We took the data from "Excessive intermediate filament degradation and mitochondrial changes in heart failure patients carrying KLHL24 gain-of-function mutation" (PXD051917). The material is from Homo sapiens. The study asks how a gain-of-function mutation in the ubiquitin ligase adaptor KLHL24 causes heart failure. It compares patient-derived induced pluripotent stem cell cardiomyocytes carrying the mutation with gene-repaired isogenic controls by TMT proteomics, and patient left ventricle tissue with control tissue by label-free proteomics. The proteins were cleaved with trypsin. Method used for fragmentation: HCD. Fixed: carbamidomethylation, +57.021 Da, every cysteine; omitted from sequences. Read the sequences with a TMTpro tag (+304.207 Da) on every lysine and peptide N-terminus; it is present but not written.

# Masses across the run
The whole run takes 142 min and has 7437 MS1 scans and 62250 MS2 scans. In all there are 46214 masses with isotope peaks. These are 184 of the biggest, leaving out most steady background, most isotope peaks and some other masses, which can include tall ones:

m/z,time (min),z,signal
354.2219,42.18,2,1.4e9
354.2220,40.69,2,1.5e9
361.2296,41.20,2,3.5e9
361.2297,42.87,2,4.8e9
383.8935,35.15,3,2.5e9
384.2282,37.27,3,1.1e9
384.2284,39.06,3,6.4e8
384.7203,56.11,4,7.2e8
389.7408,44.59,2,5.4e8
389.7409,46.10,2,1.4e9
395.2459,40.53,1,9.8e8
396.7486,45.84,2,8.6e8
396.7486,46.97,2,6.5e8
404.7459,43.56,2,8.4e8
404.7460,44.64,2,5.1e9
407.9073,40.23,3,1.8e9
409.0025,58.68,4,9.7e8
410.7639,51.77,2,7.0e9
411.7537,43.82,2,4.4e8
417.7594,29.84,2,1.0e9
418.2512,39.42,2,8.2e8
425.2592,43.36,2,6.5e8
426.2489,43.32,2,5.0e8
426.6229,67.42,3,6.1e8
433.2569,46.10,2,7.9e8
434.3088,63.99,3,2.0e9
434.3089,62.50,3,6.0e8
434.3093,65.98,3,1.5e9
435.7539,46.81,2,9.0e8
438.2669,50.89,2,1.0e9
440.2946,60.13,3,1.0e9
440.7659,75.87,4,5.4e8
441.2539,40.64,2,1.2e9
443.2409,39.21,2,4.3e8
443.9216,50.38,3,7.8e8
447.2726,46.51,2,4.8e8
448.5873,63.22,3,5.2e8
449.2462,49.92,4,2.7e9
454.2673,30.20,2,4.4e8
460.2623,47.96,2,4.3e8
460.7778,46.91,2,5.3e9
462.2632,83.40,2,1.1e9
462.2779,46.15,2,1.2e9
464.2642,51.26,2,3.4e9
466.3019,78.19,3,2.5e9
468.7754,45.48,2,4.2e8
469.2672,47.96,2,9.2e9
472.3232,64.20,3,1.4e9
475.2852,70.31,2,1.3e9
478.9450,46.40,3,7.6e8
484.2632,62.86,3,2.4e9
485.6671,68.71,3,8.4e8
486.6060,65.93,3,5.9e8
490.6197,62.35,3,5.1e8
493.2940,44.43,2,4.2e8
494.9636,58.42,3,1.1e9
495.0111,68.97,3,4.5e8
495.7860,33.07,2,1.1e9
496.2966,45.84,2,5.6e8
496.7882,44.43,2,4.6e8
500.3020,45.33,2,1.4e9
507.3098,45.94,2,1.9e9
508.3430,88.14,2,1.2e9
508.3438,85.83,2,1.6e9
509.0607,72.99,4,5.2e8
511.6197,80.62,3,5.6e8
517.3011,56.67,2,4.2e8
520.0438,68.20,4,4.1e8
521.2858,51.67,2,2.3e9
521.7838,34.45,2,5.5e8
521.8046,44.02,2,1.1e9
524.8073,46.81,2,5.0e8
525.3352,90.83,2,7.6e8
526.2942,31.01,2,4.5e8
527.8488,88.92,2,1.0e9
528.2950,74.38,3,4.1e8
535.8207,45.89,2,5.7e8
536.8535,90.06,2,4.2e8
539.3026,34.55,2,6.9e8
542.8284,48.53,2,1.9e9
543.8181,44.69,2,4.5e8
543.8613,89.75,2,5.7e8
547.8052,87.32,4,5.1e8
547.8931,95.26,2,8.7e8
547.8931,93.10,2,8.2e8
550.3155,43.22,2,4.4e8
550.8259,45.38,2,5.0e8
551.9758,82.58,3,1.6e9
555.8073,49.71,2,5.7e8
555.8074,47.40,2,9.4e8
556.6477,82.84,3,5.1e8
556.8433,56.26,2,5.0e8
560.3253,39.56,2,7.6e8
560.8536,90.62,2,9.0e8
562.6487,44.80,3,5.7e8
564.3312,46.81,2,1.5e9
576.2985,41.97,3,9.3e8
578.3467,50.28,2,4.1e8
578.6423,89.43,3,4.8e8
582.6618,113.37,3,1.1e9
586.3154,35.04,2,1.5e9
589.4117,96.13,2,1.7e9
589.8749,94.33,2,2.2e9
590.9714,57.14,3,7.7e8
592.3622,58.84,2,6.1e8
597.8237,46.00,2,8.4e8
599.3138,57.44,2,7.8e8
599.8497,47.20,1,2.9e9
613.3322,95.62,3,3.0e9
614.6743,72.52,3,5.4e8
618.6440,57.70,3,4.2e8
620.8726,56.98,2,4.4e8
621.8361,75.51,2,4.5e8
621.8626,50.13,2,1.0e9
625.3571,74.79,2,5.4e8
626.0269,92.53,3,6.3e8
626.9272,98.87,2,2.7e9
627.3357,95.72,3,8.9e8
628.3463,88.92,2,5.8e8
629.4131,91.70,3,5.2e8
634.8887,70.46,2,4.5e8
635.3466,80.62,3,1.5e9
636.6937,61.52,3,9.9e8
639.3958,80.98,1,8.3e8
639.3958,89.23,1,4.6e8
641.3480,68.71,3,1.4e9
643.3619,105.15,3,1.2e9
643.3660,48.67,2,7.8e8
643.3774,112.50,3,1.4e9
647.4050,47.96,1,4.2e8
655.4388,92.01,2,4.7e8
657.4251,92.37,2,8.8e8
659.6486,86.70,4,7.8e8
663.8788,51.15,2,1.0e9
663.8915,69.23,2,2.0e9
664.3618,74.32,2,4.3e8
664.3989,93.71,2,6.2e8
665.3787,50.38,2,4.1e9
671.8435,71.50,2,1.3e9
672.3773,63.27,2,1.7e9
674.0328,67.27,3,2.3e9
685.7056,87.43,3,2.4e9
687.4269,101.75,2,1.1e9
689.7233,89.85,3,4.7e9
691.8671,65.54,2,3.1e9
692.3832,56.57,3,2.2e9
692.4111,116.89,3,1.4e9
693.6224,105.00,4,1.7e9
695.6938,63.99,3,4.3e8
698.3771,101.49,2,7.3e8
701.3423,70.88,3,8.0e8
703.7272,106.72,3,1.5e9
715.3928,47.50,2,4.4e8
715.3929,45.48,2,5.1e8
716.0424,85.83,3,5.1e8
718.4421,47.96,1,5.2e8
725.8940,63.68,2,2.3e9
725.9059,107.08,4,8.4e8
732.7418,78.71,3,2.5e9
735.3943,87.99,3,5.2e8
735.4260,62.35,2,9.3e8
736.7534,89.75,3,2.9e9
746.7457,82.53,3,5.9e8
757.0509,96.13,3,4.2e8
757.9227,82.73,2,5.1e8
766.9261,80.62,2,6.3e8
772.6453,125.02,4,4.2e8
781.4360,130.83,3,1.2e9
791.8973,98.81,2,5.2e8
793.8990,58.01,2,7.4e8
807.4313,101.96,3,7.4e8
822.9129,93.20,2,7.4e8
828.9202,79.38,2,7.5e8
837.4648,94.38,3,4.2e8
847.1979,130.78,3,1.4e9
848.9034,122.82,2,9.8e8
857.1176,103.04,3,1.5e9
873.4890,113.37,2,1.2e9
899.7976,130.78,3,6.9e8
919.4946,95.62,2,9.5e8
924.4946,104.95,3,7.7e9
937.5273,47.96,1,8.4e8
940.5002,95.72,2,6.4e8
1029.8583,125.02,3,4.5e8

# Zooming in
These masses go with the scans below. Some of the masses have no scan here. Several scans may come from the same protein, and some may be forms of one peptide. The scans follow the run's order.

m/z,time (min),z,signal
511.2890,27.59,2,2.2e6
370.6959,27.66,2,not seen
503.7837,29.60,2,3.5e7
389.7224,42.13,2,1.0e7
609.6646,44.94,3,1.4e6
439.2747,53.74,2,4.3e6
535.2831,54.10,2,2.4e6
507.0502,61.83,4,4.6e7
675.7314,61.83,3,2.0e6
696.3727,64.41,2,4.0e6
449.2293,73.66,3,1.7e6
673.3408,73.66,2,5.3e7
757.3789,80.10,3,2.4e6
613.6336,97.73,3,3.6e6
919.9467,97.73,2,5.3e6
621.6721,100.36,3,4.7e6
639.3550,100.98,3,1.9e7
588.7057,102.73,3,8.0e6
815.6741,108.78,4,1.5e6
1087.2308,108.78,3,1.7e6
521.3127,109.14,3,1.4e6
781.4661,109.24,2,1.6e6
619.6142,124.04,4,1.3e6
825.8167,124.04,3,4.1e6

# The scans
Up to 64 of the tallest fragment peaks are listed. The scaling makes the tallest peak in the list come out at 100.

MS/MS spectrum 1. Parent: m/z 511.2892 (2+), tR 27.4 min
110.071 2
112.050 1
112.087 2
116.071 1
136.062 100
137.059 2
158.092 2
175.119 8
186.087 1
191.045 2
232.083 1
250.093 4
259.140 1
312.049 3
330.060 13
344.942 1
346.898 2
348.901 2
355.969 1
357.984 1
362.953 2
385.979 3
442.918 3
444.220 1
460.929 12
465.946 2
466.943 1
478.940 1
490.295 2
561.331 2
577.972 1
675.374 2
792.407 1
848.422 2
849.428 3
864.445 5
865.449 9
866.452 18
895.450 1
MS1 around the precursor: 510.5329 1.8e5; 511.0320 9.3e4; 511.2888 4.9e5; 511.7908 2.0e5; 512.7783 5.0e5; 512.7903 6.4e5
Proposed peptide: GQANATR
Estimated probability: 0.90
Other contenders: nothing close
Assignments: 175.119 is y(1), 490.295 is b(2), 158.092 is y(1)-NH3, 561.331 is b(3), 112.087 is Imm-R-NH3, 675.374 is b(4), 259.140 is y(2)-NH3, 444.220 is y(4)-NH3

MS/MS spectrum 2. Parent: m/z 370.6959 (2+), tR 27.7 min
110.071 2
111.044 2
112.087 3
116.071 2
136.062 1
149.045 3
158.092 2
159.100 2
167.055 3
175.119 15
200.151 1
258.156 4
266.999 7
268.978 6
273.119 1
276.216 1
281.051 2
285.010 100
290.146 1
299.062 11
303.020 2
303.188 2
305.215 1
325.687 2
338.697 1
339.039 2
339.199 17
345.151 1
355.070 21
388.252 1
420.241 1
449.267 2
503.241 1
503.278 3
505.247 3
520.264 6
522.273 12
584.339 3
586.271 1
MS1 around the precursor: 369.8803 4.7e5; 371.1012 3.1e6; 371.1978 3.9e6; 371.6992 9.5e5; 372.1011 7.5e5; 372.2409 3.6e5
Proposed peptide: no confident match

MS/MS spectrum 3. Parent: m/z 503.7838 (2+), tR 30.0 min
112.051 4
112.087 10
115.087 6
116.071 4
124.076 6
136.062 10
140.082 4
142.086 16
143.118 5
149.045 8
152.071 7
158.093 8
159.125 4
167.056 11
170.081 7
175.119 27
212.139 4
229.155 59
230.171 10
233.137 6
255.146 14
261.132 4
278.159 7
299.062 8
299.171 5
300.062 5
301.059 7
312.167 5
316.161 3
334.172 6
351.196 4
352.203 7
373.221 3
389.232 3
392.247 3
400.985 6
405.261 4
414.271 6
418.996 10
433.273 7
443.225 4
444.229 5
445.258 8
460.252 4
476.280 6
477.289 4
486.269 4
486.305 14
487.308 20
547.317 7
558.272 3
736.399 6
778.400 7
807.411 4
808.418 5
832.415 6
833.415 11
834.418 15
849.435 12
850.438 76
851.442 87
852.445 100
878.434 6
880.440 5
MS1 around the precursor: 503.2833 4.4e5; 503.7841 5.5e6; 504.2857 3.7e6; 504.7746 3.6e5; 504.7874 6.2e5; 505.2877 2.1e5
Proposed peptide: SQTGGPR
Estimated probability: 0.40
Other contenders: nothing close
Assignments: 175.119 is y(1), 255.146 is y(2)-NH3, 112.087 is Imm-R-NH3, 158.093 is y(1)-NH3, 312.167 is y(3)-NH3, 392.247 is b(1)

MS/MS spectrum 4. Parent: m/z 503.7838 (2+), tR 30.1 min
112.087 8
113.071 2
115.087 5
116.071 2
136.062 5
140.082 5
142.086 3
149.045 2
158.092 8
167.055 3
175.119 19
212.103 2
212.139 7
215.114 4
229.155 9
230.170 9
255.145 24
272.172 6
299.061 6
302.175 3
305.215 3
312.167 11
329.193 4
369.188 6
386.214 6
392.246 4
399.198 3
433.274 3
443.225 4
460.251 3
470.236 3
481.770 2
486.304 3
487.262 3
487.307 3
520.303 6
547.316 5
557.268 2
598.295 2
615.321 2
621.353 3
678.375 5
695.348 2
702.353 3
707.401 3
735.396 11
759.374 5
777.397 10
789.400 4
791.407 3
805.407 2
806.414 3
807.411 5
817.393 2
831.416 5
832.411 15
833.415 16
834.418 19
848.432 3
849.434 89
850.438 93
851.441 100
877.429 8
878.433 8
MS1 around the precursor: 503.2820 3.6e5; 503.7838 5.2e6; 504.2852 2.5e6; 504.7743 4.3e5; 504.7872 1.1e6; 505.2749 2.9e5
Proposed peptide: SQTGGPR
Estimated probability: 0.99
Other contenders: nothing close
Assignments: 255.145 is y(2)-NH3, 175.119 is y(1), 312.167 is y(3)-NH3, 735.396 is b(5), 112.087 is Imm-R-NH3, 158.092 is y(1)-NH3, 386.214 is y(4), 520.303 is b(2), 272.172 is y(2), 369.188 is y(4)-NH3, 678.375 is b(4), 392.246 is b(1), 329.193 is y(3), 487.262 is y(5), 621.353 is b(3), 470.236 is y(5)-NH3, 707.401 is a(5), 305.215 is cleaved tag, 615.321 is y(6), 598.295 is y(6)-NH3

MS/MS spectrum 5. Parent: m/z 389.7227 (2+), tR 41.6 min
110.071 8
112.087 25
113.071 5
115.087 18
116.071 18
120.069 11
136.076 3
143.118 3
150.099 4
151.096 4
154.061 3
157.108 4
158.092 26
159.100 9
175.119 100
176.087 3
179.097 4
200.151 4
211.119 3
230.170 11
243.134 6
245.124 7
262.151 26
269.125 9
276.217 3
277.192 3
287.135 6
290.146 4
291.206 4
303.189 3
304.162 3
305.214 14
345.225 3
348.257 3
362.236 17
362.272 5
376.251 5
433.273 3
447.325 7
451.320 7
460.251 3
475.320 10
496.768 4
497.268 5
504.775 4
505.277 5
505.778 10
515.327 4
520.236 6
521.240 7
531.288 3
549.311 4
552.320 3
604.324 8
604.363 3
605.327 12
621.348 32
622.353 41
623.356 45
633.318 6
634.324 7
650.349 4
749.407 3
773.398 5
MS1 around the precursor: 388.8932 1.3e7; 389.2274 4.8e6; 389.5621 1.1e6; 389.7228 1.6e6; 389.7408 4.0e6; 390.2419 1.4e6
Proposed peptide: no peptide assigned

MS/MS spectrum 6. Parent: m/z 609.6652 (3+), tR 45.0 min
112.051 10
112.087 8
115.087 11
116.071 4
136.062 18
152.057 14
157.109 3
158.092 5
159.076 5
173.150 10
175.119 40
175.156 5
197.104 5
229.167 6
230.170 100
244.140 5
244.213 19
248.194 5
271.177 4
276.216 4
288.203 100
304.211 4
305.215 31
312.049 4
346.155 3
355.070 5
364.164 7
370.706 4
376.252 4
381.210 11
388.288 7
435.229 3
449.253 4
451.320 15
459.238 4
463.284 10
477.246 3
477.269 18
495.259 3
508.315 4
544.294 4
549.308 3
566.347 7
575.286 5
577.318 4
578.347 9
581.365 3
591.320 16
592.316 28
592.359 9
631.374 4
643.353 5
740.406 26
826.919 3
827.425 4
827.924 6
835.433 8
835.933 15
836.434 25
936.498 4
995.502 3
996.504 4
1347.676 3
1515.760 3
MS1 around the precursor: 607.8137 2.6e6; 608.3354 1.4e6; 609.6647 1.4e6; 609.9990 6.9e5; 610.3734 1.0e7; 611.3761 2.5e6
Proposed peptide: ASPAQDGRPPQTAAR
Estimated probability: 0.99
Other contenders: nothing close
Assignments: 175.119 is y(1), 305.215 is cleaved tag, 740.406 is y(7), 477.269 is y(9)++, 463.284 is b(2), 112.087 is Imm-R-NH3, 158.092 is y(1)-NH3, 643.353 is y(6), 936.498 is y(9)-NH3, 370.706 is y(7)++, 631.374 is b(4), 544.294 is b(8)++, 376.252 is b(1), 157.109 is y(1)-H2O, 1347.676 is y(13)-NH3

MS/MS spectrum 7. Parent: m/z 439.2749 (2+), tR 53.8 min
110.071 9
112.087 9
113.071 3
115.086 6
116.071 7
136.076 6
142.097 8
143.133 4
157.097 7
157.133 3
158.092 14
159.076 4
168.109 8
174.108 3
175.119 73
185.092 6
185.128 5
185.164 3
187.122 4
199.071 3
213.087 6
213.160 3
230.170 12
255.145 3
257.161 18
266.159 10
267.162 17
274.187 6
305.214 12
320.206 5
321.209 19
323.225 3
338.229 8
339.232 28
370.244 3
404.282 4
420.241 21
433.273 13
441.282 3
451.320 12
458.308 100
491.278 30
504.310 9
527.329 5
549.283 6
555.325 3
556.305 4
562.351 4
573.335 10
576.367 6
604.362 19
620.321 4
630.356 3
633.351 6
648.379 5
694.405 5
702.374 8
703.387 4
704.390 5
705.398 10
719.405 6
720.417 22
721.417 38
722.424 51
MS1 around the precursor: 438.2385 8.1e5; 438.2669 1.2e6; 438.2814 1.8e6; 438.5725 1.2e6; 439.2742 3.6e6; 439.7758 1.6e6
Proposed peptide: no confident match

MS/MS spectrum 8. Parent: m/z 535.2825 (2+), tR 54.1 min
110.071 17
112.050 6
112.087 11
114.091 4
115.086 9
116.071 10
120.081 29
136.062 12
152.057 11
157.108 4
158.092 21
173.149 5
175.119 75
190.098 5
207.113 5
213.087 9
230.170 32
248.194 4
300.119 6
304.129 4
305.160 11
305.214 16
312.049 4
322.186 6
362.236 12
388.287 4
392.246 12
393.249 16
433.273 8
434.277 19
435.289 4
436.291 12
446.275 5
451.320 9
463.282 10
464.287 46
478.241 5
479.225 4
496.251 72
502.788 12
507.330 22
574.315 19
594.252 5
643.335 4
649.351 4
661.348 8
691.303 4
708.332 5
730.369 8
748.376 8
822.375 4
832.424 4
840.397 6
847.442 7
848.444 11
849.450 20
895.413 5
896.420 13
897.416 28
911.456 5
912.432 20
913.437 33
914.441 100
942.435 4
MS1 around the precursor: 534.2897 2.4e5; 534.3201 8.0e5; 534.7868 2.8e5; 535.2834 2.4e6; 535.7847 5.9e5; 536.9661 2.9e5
Proposed peptide: GPDSSFR
Estimated probability: 0.98
Other contenders: nothing close
Assignments: 175.119 is y(1), 496.251 is y(4), 120.081 is Imm-F, 158.092 is y(1)-NH3, 574.315 is b(3), 305.214 is cleaved tag, 362.236 is b(1), 112.087 is Imm-R-NH3, 305.160 is y(2)-NH3, 748.376 is b(5), 730.369 is b(5)-H2O, 661.348 is b(4), 322.186 is y(2), 300.119 is internal PDS, 594.252 is y(5)-NH3, 478.241 is y(4)-H2O, 708.332 is y(6), 157.108 is y(1)-H2O, 691.303 is y(6)-NH3, 479.225 is y(4)-NH3, 643.335 is b(4)-H2O

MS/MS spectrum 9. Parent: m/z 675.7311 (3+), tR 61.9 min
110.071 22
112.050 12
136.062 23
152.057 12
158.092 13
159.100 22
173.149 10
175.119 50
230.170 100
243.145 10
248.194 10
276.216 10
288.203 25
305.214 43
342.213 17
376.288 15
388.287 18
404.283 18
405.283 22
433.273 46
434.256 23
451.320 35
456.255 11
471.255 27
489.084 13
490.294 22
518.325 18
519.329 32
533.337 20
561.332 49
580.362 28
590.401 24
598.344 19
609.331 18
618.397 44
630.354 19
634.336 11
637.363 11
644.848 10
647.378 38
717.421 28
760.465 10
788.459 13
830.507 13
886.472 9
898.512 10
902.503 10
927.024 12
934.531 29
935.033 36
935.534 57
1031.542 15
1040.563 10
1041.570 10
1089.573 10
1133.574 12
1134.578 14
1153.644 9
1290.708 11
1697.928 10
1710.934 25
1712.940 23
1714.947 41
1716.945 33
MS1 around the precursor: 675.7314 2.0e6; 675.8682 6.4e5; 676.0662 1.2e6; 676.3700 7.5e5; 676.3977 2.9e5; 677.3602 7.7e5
Proposed peptide: EAEKELHEK
Estimated probability: 0.90
Other contenders: nothing close
Assignments: 305.214 is cleaved tag, 451.320 is y(1), 717.421 is y(3), 580.362 is y(2), 434.256 is b(1), 110.071 is Imm-H, 598.344 is b(5)++, 830.507 is y(4), 634.336 is b(3)

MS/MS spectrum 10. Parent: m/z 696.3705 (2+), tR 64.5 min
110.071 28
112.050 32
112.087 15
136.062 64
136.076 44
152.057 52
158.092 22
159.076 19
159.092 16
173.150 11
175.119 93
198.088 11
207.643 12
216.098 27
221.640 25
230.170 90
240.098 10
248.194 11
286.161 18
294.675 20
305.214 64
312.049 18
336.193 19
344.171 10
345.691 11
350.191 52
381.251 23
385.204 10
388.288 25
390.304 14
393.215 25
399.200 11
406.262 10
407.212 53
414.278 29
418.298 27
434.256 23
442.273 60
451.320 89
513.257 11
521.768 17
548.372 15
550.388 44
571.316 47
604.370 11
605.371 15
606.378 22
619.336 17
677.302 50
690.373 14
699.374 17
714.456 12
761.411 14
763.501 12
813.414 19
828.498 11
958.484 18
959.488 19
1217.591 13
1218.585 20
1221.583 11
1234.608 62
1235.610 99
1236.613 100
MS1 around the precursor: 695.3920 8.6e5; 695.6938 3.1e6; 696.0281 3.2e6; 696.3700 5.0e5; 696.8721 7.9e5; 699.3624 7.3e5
Proposed peptide: EANAAAAQWR
Estimated probability: 0.90
Other contenders: nothing close
Assignments: 175.119 is y(1), 305.214 is cleaved tag, 434.256 is b(1), 158.092 is y(1)-NH3, 959.488 is y(9) isotope, 958.484 is y(9), 619.336 is b(3), 159.092 is Imm-W, 112.087 is Imm-R-NH3, 690.373 is b(4), 761.411 is b(5), 344.171 is y(2)-NH3, 406.262 is a(1)

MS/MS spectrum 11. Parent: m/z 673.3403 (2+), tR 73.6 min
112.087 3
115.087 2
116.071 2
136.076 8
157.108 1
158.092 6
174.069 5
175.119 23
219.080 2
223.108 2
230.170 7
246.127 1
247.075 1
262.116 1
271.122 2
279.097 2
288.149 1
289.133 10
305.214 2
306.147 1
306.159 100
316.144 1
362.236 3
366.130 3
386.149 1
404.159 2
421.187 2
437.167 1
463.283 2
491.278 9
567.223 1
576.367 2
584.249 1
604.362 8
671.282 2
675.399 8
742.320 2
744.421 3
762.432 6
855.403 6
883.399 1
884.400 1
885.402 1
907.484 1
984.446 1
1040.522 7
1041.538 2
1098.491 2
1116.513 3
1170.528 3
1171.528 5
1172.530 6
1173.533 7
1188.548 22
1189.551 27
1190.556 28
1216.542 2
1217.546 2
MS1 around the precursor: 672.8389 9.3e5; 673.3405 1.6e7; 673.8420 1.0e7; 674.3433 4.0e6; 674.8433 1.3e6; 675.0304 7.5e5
Proposed peptide: GELASYDMR
Estimated probability: 0.99
Other contenders: nothing close
Assignments: 306.159 is y(2), 175.119 is y(1), 289.133 is y(2)-NH3, 491.278 is b(2), 675.399 is b(4), 136.076 is Imm-Y, 604.362 is b(3), 1040.522 is b(7), 762.432 is b(5), 855.403 is y(7), 158.092 is y(1)-NH3, 744.421 is b(5)-H2O, 362.236 is b(1), 366.130 is internal SYD, 112.087 is Imm-R-NH3, 463.283 is a(2), 576.367 is a(3), 404.159 is y(3)-NH3, 421.187 is y(3), 742.320 is y(6), 305.214 is cleaved tag, 219.080 is internal DM-CO, 671.282 is y(5), 279.097 is internal YD, 567.223 is y(4)-NH3, 247.075 is internal DM, 584.249 is y(4), 984.446 is y(8), 437.167 is internal ASYD, 288.149 is y(2)-H2O, 907.484 is b(6)-H2O, 157.108 is y(1)-H2O

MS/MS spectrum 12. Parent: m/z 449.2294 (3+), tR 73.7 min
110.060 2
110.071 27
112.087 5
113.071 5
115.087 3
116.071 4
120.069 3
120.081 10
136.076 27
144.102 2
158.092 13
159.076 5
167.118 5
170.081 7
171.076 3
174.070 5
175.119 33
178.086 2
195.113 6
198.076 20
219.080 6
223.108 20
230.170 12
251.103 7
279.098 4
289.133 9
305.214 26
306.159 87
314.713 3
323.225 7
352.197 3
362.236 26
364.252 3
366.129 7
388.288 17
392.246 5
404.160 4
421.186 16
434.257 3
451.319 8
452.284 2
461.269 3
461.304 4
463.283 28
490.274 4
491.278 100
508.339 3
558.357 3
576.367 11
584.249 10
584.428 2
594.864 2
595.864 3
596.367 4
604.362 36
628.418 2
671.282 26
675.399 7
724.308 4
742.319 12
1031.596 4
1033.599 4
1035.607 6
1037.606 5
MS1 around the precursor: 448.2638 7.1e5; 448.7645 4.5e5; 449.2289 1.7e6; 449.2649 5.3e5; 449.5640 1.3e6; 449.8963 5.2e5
The same neutral mass as scan 11, at another charge and at about the same time. Recurring here: that scan's b(3), b(4), y(1), y(2), y(3), y(4), y(5) and y(6).
Proposed peptide: GELASYDMR
Estimated probability: 0.99
Other contenders: nothing close
Assignments: 491.278 is b(2), 306.159 is y(2), 604.362 is b(3), 175.119 is y(1), 463.283 is a(2), 136.076 is Imm-Y, 362.236 is b(1), 671.282 is y(5), 305.214 is cleaved tag, 223.108 is internal SY-CO, 421.186 is y(3), 158.092 is y(1)-NH3, 742.319 is y(6), 576.367 is a(3), 584.249 is y(4), 289.133 is y(2)-NH3, 251.103 is internal SY, 366.129 is internal SYD, 675.399 is b(4), 159.076 is internal AS, 112.087 is Imm-R-NH3, 404.160 is y(3)-NH3, 279.098 is internal YD, 724.308 is y(6)-H2O

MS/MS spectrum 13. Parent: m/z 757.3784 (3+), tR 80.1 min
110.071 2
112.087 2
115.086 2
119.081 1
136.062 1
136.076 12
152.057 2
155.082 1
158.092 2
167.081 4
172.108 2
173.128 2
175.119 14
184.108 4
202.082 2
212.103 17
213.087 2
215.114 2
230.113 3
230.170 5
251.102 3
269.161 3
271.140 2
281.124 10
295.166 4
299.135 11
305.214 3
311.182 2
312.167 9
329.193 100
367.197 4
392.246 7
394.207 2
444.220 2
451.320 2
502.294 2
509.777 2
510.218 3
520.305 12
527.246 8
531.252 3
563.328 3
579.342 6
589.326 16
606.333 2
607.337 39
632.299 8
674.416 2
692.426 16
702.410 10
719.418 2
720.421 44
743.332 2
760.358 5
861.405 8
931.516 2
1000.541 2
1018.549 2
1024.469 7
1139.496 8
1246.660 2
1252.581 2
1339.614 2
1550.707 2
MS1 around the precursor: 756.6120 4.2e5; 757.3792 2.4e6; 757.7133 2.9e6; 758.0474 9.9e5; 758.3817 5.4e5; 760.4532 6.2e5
Proposed peptide: SQSLPNSLDYTQTSDPGR
Estimated probability: 0.99
Other contenders: nothing close
Assignments: 329.193 is y(3), 720.421 is b(4), 607.337 is b(3), 212.103 is internal PN, 692.426 is a(4), 589.326 is b(3)-H2O, 175.119 is y(1), 520.305 is b(2), 136.076 is Imm-Y, 299.135 is internal PNS, 281.124 is internal PNS-H2O, 702.410 is b(4)-H2O, 312.167 is y(3)-NH3, 527.246 is internal PNSLD, 632.299 is y(6), 861.405 is y(8), 1139.496 is y(10), 1024.469 is y(9), 392.246 is b(1), 579.342 is a(3), 760.358 is y(7), 184.108 is internal PN-CO, 531.252 is y(5), 230.113 is internal TQ, 305.214 is cleaved tag, 931.516 is b(6), 202.082 is internal NS, 311.182 is y(3)-H2O, 1000.541 is b(7)-H2O, 743.332 is y(7)-NH3, 1246.660 is b(9), 213.087 is internal DP, 444.220 is y(4), 158.092 is y(1)-NH3, 1550.707 is y(14), 1252.581 is y(11), 502.294 is b(2)-H2O, 215.114 is y(2)-NH3, 1018.549 is b(7), 1339.614 is y(12), 112.087 is Imm-R-NH3, 155.082 is internal PG

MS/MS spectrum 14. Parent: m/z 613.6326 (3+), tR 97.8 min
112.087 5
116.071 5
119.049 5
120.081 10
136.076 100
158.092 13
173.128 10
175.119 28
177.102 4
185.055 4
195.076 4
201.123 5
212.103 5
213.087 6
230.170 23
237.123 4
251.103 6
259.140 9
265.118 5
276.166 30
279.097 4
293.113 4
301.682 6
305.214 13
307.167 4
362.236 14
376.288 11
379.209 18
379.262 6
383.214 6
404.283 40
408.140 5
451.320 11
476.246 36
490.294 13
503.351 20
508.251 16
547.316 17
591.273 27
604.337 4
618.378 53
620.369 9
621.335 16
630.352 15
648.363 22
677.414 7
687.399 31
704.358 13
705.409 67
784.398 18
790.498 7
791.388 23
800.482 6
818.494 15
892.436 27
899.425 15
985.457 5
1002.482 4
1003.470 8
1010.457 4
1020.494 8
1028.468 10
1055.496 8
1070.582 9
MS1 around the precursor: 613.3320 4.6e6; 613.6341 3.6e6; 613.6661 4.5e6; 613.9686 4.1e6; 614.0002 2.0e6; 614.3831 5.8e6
Proposed peptide: GQGTYEDYLEGFR
Estimated probability: 0.99
Other contenders: nothing close
Assignments: 136.076 is Imm-Y, 175.119 is y(1), 648.363 is b(4), 784.398 is y(6), 379.209 is y(3), 547.316 is b(3), 508.251 is y(4), 621.335 is y(5), 899.425 is y(7), 630.352 is b(4)-H2O, 362.236 is b(1), 305.214 is cleaved tag, 490.294 is b(2), 158.092 is y(1)-NH3, 1028.468 is y(8), 120.081 is Imm-F, 620.369 is a(4), 1055.496 is b(7), 408.140 is internal YED, 112.087 is Imm-R-NH3, 1010.457 is y(8)-H2O
Further peaks fit a co-eluting peptide: VVDSLQTSLDAETR/3 at m/z 613.33, with 276.166 is y(2), 476.246 is y(4), 503.351 is b(2), 591.273 is y(5), 618.378 is b(3), 704.358 is y(6), 705.409 is b(4), 791.388 is y(7), 818.494 is b(5), 892.436 is y(8), 1020.494 is y(9)

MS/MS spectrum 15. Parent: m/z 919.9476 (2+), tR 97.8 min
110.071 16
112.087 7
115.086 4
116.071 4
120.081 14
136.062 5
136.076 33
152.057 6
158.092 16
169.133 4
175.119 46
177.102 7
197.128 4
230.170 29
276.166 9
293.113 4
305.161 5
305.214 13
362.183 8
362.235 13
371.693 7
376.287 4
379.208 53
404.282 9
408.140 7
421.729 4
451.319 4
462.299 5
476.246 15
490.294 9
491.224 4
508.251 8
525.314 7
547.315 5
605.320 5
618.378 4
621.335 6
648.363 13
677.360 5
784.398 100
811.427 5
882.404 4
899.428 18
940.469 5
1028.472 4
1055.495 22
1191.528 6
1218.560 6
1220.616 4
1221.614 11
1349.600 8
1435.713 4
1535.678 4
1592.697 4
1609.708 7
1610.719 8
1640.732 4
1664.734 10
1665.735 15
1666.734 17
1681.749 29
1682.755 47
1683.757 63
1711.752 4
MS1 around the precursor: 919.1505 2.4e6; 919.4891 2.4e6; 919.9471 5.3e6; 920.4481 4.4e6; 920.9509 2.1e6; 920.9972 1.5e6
Same neutral mass as scan 14, in a different charge state and at about the same time. Recurring here: scan 14's b(7), y(1), y(3), y(4), y(5), y(6), y(7) and y(8).
Proposed peptide: GQGTYEDYLEGFR
Estimated probability: 0.99
Other contenders: nothing close
Assignments: 784.398 is y(6), 379.208 is y(3), 175.119 is y(1), 136.076 is Imm-Y, 1055.495 is b(7), 899.428 is y(7), 158.092 is y(1)-NH3, 120.081 is Imm-F, 362.235 is b(1), 648.363 is b(4), 305.214 is cleaved tag, 490.294 is b(2), 1349.600 is y(11), 508.251 is y(4), 362.183 is y(3)-NH3, 408.140 is internal YED, 112.087 is Imm-R-NH3, 1218.560 is b(8), 1191.528 is y(9), 621.335 is y(5), 940.469 is b(6), 811.427 is b(5), 462.299 is a(2), 547.315 is b(3), 305.161 is y(2)-NH3, 882.404 is y(7)-NH3, 491.224 is y(4)-NH3, 293.113 is internal YE, 1028.472 is y(8)

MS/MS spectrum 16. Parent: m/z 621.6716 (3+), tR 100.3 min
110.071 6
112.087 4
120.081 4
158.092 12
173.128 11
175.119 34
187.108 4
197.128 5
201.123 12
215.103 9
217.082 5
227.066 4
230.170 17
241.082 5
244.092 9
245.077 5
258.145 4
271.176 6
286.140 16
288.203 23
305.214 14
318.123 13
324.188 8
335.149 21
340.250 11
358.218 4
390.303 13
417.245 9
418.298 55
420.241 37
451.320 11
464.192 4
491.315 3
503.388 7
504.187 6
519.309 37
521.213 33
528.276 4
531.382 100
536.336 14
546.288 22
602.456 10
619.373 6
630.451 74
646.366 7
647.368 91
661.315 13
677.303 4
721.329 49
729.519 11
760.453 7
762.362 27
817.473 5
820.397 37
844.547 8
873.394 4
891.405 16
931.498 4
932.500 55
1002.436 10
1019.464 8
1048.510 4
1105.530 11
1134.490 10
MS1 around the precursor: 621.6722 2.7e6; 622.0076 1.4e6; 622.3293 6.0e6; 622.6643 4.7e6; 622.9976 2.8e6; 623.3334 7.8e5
Proposed peptide: LLVVDQETDEELR
Estimated probability: 0.99
Other contenders: nothing close
Assignments: 531.382 is b(2), 630.451 is b(3), 418.298 is b(1), 175.119 is y(1), 762.362 is y(6), 288.203 is y(2), 546.288 is y(4), 891.405 is y(7), 305.214 is cleaved tag, 661.315 is y(5), 390.303 is a(1), 158.092 is y(1)-NH3, 729.519 is b(4), 1002.436 is y(8)-NH3, 1134.490 is y(9), 602.456 is a(3), 244.092 is internal DQ, 215.103 is internal VD, 417.245 is y(3), 844.547 is b(5), 1019.464 is y(8), 503.388 is a(2), 271.176 is y(2)-NH3, 245.077 is internal DE, 217.082 is internal TD, 112.087 is Imm-R-NH3, 873.394 is y(7)-H2O, 227.066 is internal DE-H2O, 528.276 is y(4)-H2O, 187.108 is internal VD-CO

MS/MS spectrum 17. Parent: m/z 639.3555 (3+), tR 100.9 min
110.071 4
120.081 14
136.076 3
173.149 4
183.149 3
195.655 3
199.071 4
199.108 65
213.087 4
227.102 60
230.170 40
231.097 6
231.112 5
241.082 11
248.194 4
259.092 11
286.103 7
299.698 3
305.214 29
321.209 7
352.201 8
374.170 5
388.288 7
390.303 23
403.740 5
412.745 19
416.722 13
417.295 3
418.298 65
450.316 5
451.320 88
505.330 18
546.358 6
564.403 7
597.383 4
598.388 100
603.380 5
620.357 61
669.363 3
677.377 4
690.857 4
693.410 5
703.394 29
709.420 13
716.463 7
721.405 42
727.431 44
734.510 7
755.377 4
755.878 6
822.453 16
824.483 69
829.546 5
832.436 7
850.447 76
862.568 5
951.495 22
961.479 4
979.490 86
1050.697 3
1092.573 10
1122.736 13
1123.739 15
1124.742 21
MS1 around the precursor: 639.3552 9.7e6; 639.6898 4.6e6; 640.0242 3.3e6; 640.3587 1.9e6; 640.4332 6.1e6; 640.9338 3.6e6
Proposed peptide: ISDTEELPEFK
Estimated probability: 0.99
Other contenders: nothing close
Assignments: 598.388 is y(2), 451.320 is y(1), 979.490 is b(6), 850.447 is b(5), 824.483 is y(4), 199.108 is internal PE-CO, 418.298 is b(1), 620.357 is b(3), 227.102 is internal PE, 727.431 is y(3), 721.405 is b(4), 703.394 is b(4)-H2O, 305.214 is cleaved tag, 390.303 is a(1), 951.495 is a(6), 412.745 is y(4)++, 505.330 is b(2), 822.453 is a(5), 120.081 is Imm-F, 709.420 is y(3)-H2O, 259.092 is internal EE, 241.082 is internal EE-H2O, 1092.573 is b(7), 832.436 is b(5)-H2O, 231.097 is internal TE, 403.740 is y(4)-H2O++, 374.170 is internal PEF, 693.410 is a(4), 213.087 is internal TE-H2O, 961.479 is b(6)-H2O, 299.698 is y(2)++

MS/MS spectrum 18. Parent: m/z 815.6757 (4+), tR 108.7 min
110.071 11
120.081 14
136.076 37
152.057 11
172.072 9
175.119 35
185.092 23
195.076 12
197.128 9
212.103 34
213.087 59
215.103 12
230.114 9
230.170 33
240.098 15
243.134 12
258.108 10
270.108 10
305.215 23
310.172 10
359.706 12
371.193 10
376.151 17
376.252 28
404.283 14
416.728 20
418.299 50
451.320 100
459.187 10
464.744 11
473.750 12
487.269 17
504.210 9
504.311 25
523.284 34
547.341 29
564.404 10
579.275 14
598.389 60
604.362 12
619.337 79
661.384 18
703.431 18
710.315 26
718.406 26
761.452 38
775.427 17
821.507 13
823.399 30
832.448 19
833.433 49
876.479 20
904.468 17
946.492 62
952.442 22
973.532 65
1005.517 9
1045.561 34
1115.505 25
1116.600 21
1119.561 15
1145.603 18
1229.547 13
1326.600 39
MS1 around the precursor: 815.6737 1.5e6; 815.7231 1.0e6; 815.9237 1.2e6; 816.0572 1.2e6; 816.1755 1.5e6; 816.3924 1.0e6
Proposed peptide: IEGGNGNVATQQNSLEQLEPDYFK
Estimated probability: 0.99
Other contenders: nothing close
Assignments: 451.320 is y(1), 973.532 is y(5), 946.492 is b(7), 598.389 is y(2), 418.299 is b(1), 761.452 is y(3), 136.076 is Imm-Y, 1045.561 is b(8), 547.341 is b(2), 305.215 is cleaved tag, 1116.600 is b(9), 876.479 is y(4), 832.448 is b(6), 661.384 is b(4), 376.151 is internal PDY, 775.427 is b(5), 487.269 is y(5)++, 120.081 is Imm-F, 604.362 is b(3), 371.193 is internal LEQ
Further peaks fit a co-eluting peptide: AQDVDATNPNYEIMCMIR/3 at m/z 815.72, with 175.119 is y(1), 504.311 is b(2), 579.275 is y(4), 619.337 is b(3), 710.315 is y(5), 718.406 is b(4), 823.399 is y(6), 833.433 is b(5), 904.468 is b(6), 952.442 is y(7), 1005.517 is b(7), 1115.505 is y(8), 1119.561 is b(8), 1229.547 is y(9), 1326.600 is y(10)

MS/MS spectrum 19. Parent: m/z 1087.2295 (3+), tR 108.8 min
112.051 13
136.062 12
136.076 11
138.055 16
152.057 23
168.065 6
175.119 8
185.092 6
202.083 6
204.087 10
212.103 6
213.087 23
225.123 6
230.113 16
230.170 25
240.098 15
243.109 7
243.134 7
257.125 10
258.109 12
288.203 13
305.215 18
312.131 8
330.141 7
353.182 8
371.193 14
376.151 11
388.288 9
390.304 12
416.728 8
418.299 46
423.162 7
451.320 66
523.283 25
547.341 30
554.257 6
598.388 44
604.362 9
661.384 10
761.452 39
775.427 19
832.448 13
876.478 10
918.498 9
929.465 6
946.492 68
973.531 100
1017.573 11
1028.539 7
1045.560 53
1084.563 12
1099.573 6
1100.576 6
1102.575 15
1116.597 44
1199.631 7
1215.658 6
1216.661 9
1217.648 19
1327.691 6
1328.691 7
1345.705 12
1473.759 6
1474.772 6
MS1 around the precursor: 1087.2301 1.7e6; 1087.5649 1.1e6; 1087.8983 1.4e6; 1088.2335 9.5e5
Same neutral mass as scan 18, at another charge and at about the same time. Recurring here: scan 18's b(7), b(8), b(9), y(1), y(2), y(3), y(4) and y(5).
Proposed peptide: IEGGNGNVATQQNSLEQLEPDYFK
Estimated probability: 0.99
Other contenders: nothing close
Assignments: 973.531 is y(5), 946.492 is b(7), 451.320 is y(1), 1045.560 is b(8), 418.299 is b(1), 1116.597 is b(9), 598.388 is y(2), 761.452 is y(3), 547.341 is b(2), 213.087 is internal PD, 1217.648 is b(10), 775.427 is b(5), 305.215 is cleaved tag, 230.113 is internal TQ, 240.098 is internal EQ-H2O, 1102.575 is y(6), 371.193 is internal LEQ, 832.448 is b(6), 1345.705 is b(11), 390.304 is a(1), 258.109 is internal EQ, 1084.563 is y(6)-H2O, 376.151 is internal PDY, 136.076 is Imm-Y, 876.478 is y(4), 661.384 is b(4), 257.125 is internal QQ, 604.362 is b(3), 918.498 is a(7), 353.182 is internal LEQ-H2O, 312.131 is internal QNS-H2O, 243.109 is internal QN, 243.134 is internal LE, 330.141 is internal QNS, 1028.539 is b(8)-NH3, 1328.691 is b(11)-H2O isotope, 1199.631 is b(10)-H2O, 225.123 is internal LE-H2O, 212.103 is internal TQ-H2O, 1215.658 is y(7), 1100.576 is b(9)-NH3 isotope, 1327.691 is b(11)-H2O, 1474.772 is b(12) isotope, 929.465 is b(7)-NH3, 1099.573 is b(9)-NH3, 1473.759 is b(12), 202.083 is internal NS, 185.092 is internal PD-CO

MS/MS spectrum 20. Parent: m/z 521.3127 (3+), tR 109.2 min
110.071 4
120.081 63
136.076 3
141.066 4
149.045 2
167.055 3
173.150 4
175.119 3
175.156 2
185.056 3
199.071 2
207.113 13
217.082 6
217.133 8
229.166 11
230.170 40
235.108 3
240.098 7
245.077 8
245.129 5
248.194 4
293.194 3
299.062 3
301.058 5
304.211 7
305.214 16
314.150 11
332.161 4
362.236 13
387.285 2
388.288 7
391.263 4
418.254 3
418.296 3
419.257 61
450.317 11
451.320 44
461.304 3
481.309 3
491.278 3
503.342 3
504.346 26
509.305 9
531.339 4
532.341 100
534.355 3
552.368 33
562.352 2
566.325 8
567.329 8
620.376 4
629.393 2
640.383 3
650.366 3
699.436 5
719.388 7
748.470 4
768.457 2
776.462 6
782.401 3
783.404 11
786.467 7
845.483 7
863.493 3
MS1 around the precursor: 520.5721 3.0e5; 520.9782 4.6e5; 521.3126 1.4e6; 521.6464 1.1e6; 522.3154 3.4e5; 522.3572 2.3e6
Proposed peptide: NLPFSFTK
Estimated probability: 0.99
Other contenders: nothing close
Assignments: 532.341 is b(2), 120.081 is Imm-F, 419.257 is b(1), 451.320 is y(1), 552.368 is y(2), 504.346 is a(2), 305.214 is cleaved tag, 207.113 is internal FS-CO, 314.150 is internal PFS-H2O, 217.133 is internal PF-CO, 786.467 is y(4), 845.483 is b(5)-H2O, 776.462 is b(4), 699.436 is y(3), 245.129 is internal PF, 391.263 is a(1), 748.470 is a(4), 332.161 is internal PFS, 863.493 is b(5), 235.108 is internal FS, 534.355 is y(2)-H2O, 768.457 is y(4)-H2O, 629.393 is b(3)

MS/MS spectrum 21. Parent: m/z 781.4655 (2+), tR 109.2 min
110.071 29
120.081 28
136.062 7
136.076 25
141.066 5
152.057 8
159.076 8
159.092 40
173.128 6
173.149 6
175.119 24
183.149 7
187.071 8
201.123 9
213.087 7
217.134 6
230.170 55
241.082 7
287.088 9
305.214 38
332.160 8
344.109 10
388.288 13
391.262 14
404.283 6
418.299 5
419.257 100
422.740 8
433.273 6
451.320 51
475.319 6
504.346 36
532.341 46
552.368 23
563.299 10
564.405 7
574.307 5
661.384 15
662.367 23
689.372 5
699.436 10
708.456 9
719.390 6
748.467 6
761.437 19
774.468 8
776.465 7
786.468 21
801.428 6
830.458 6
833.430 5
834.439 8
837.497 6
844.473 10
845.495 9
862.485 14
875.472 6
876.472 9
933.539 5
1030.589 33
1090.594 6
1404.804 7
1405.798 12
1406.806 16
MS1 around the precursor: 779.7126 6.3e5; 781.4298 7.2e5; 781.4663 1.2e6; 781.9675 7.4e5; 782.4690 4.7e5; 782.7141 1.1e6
Same neutral mass as scan 20, at another charge and at about the same time. Shared peaks include that scan's b(1), b(2), b(4), y(1), y(2), y(3) and y(4).
Proposed peptide: NLPFSFTK
Estimated probability: 0.99
Other contenders: nothing close
Assignments: 419.257 is b(1), 451.320 is y(1), 532.341 is b(2), 305.214 is cleaved tag, 504.346 is a(2), 1030.589 is y(6), 120.081 is Imm-F, 552.368 is y(2), 786.468 is y(4), 391.262 is a(1), 699.436 is y(3), 332.160 is internal PFS, 776.465 is b(4), 748.467 is a(4), 933.539 is y(5)

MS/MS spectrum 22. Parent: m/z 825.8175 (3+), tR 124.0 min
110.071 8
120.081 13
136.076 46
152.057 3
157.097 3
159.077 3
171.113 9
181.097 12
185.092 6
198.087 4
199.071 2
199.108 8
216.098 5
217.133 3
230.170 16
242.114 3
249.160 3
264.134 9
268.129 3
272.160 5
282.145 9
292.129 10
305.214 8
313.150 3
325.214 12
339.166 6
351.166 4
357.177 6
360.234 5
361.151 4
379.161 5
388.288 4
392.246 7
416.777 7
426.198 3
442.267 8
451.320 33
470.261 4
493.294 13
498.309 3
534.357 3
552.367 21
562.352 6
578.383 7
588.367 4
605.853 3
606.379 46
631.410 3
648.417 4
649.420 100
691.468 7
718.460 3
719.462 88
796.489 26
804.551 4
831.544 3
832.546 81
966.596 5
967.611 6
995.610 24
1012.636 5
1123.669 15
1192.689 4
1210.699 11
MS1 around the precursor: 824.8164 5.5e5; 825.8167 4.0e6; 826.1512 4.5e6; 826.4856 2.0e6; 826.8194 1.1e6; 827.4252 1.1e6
Proposed peptide: STLLLYQSPTTGLFPTK
Estimated probability: 0.99
Other contenders: nothing close
Assignments: 649.420 is y(3), 719.462 is b(4), 832.546 is b(5), 136.076 is Imm-Y, 606.379 is b(3), 451.320 is y(1), 796.489 is y(4), 995.610 is b(6), 552.367 is y(2), 1123.669 is b(7), 493.294 is b(2), 120.081 is Imm-F, 325.214 is y(3)++, 181.097 is internal PT-H2O, 1210.699 is b(8), 292.129 is internal YQ, 171.113 is internal GL, 264.134 is internal YQ-CO, 199.108 is internal PT, 305.214 is cleaved tag, 392.246 is b(1), 578.383 is a(3), 691.468 is a(4), 185.092 is internal SP, 967.611 is a(6), 357.177 is internal PTTG, 966.596 is y(6), 272.160 is internal TGL, 379.161 is internal YQS, 216.098 is internal QS, 804.551 is a(5), 1192.689 is b(8)-H2O, 588.367 is b(3)-H2O, 198.087 is internal QS-H2O, 470.261 is internal PTTGL, 361.151 is internal YQS-H2O, 631.410 is y(3)-H2O, 534.357 is y(2)-H2O, 157.097 is internal SP-CO, 159.077 is internal TG, 313.150 is internal QSP

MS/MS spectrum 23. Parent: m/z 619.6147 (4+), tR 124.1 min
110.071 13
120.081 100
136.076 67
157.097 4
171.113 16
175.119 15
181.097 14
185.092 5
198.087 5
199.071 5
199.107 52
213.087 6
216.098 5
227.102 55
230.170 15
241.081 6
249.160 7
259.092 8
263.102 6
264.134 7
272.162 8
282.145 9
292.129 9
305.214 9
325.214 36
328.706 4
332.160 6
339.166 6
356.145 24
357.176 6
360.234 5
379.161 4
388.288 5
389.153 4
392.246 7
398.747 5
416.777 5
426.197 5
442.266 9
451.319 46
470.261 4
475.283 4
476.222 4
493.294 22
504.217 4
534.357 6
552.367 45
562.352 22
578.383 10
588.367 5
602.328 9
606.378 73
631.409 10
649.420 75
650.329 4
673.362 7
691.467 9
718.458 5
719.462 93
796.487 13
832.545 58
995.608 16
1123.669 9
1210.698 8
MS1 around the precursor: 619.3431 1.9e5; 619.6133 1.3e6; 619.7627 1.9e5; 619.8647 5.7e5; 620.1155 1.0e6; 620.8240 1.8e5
The same neutral mass as scan 22, at another charge and at about the same time. Recurring here: scan 22's b(6), b(7), b(8), y(1), y(2), y(3), y(3)++ and y(4).
Proposed peptide: STLLLYQSPTTGLFPTK
Estimated probability: 0.99
Other contenders: nothing close
Assignments: 120.081 is Imm-F, 719.462 is b(4), 649.420 is y(3), 606.378 is b(3), 136.076 is Imm-Y, 832.545 is b(5), 199.107 is internal PT, 451.319 is y(1), 552.367 is y(2), 325.214 is y(3)++, 493.294 is b(2), 171.113 is internal GL, 995.608 is b(6), 181.097 is internal PT-H2O, 796.487 is y(4), 631.409 is y(3)-H2O, 578.383 is a(3), 292.129 is internal YQ, 1123.669 is b(7), 305.214 is cleaved tag, 691.467 is a(4), 1210.698 is b(8), 272.162 is internal TGL, 264.134 is internal YQ-CO, 392.246 is b(1), 534.357 is y(2)-H2O, 357.176 is internal PTTG, 198.087 is internal QS-H2O, 185.092 is internal SP, 216.098 is internal QS, 588.367 is b(3)-H2O, 398.747 is y(4)++, 470.261 is internal PTTGL, 475.283 is b(2)-H2O, 379.161 is internal YQS, 157.097 is internal SP-CO

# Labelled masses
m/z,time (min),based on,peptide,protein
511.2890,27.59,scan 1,GQANATR,MAPT
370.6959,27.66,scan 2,unknown,-
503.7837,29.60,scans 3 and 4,SQTGGPR,HOMER3
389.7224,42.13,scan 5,unknown,-
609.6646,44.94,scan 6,ASPAQDGRPPQTAAR,MAPT
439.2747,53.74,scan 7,unknown,-
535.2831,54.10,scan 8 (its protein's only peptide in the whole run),GPDSSFR,FNDC3A (rests on one peptide)
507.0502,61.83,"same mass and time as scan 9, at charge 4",EAEKELHEK,SEPTIN6 (or a close relative)
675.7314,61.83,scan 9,EAEKELHEK,SEPTIN6 (or a close relative)
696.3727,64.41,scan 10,EANAAAAQWR,HOMER3
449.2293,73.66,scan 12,GELASYDMR,IDH3B
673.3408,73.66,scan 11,GELASYDMR,IDH3B
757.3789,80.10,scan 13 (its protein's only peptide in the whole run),SQSLPNSLDYTQTSDPGR,RMDN3 (rests on one peptide)
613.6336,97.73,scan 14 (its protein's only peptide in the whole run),GQGTYEDYLEGFR,MYL6B (rests on one peptide)
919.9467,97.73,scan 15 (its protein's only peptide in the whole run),GQGTYEDYLEGFR,MYL6B (rests on one peptide)
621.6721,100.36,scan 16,LLVVDQETDEELR,NHERF2
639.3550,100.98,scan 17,ISDTEELPEFK,PHKB
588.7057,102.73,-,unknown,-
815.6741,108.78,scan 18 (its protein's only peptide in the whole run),IEGGNGNVATQQNSLEQLEPDYFK,EBAG9 (rests on one peptide)
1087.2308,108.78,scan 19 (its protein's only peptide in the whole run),IEGGNGNVATQQNSLEQLEPDYFK,EBAG9 (rests on one peptide)
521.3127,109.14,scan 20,NLPFSFTK,ERBIN (or a close relative)
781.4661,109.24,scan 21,NLPFSFTK,ERBIN (or a close relative)
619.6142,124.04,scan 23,STLLLYQSPTTGLFPTK,PHKB
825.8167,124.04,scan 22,STLLLYQSPTTGLFPTK,PHKB

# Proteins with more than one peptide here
- Scans 1 and 6: 2 peptides of Microtubule-associated protein tau (MAPT, P10636). These scans cover residues 237-251 and 481-487 of its 758 residues.
- Scans 4 and 10: 2 peptides of Homer protein homolog 3 (HOMER3, Q9NSC5). These scans cover residues 205-214 and 276-282 of its 361 residues. Scan 3 may belong here too.
- Scans 17, 22 and 23: 2 peptides of Phosphorylase b kinase regulatory subunit beta (PHKB, Q93100). These scans cover residues 58-74 and 673-683 of its 1093 residues.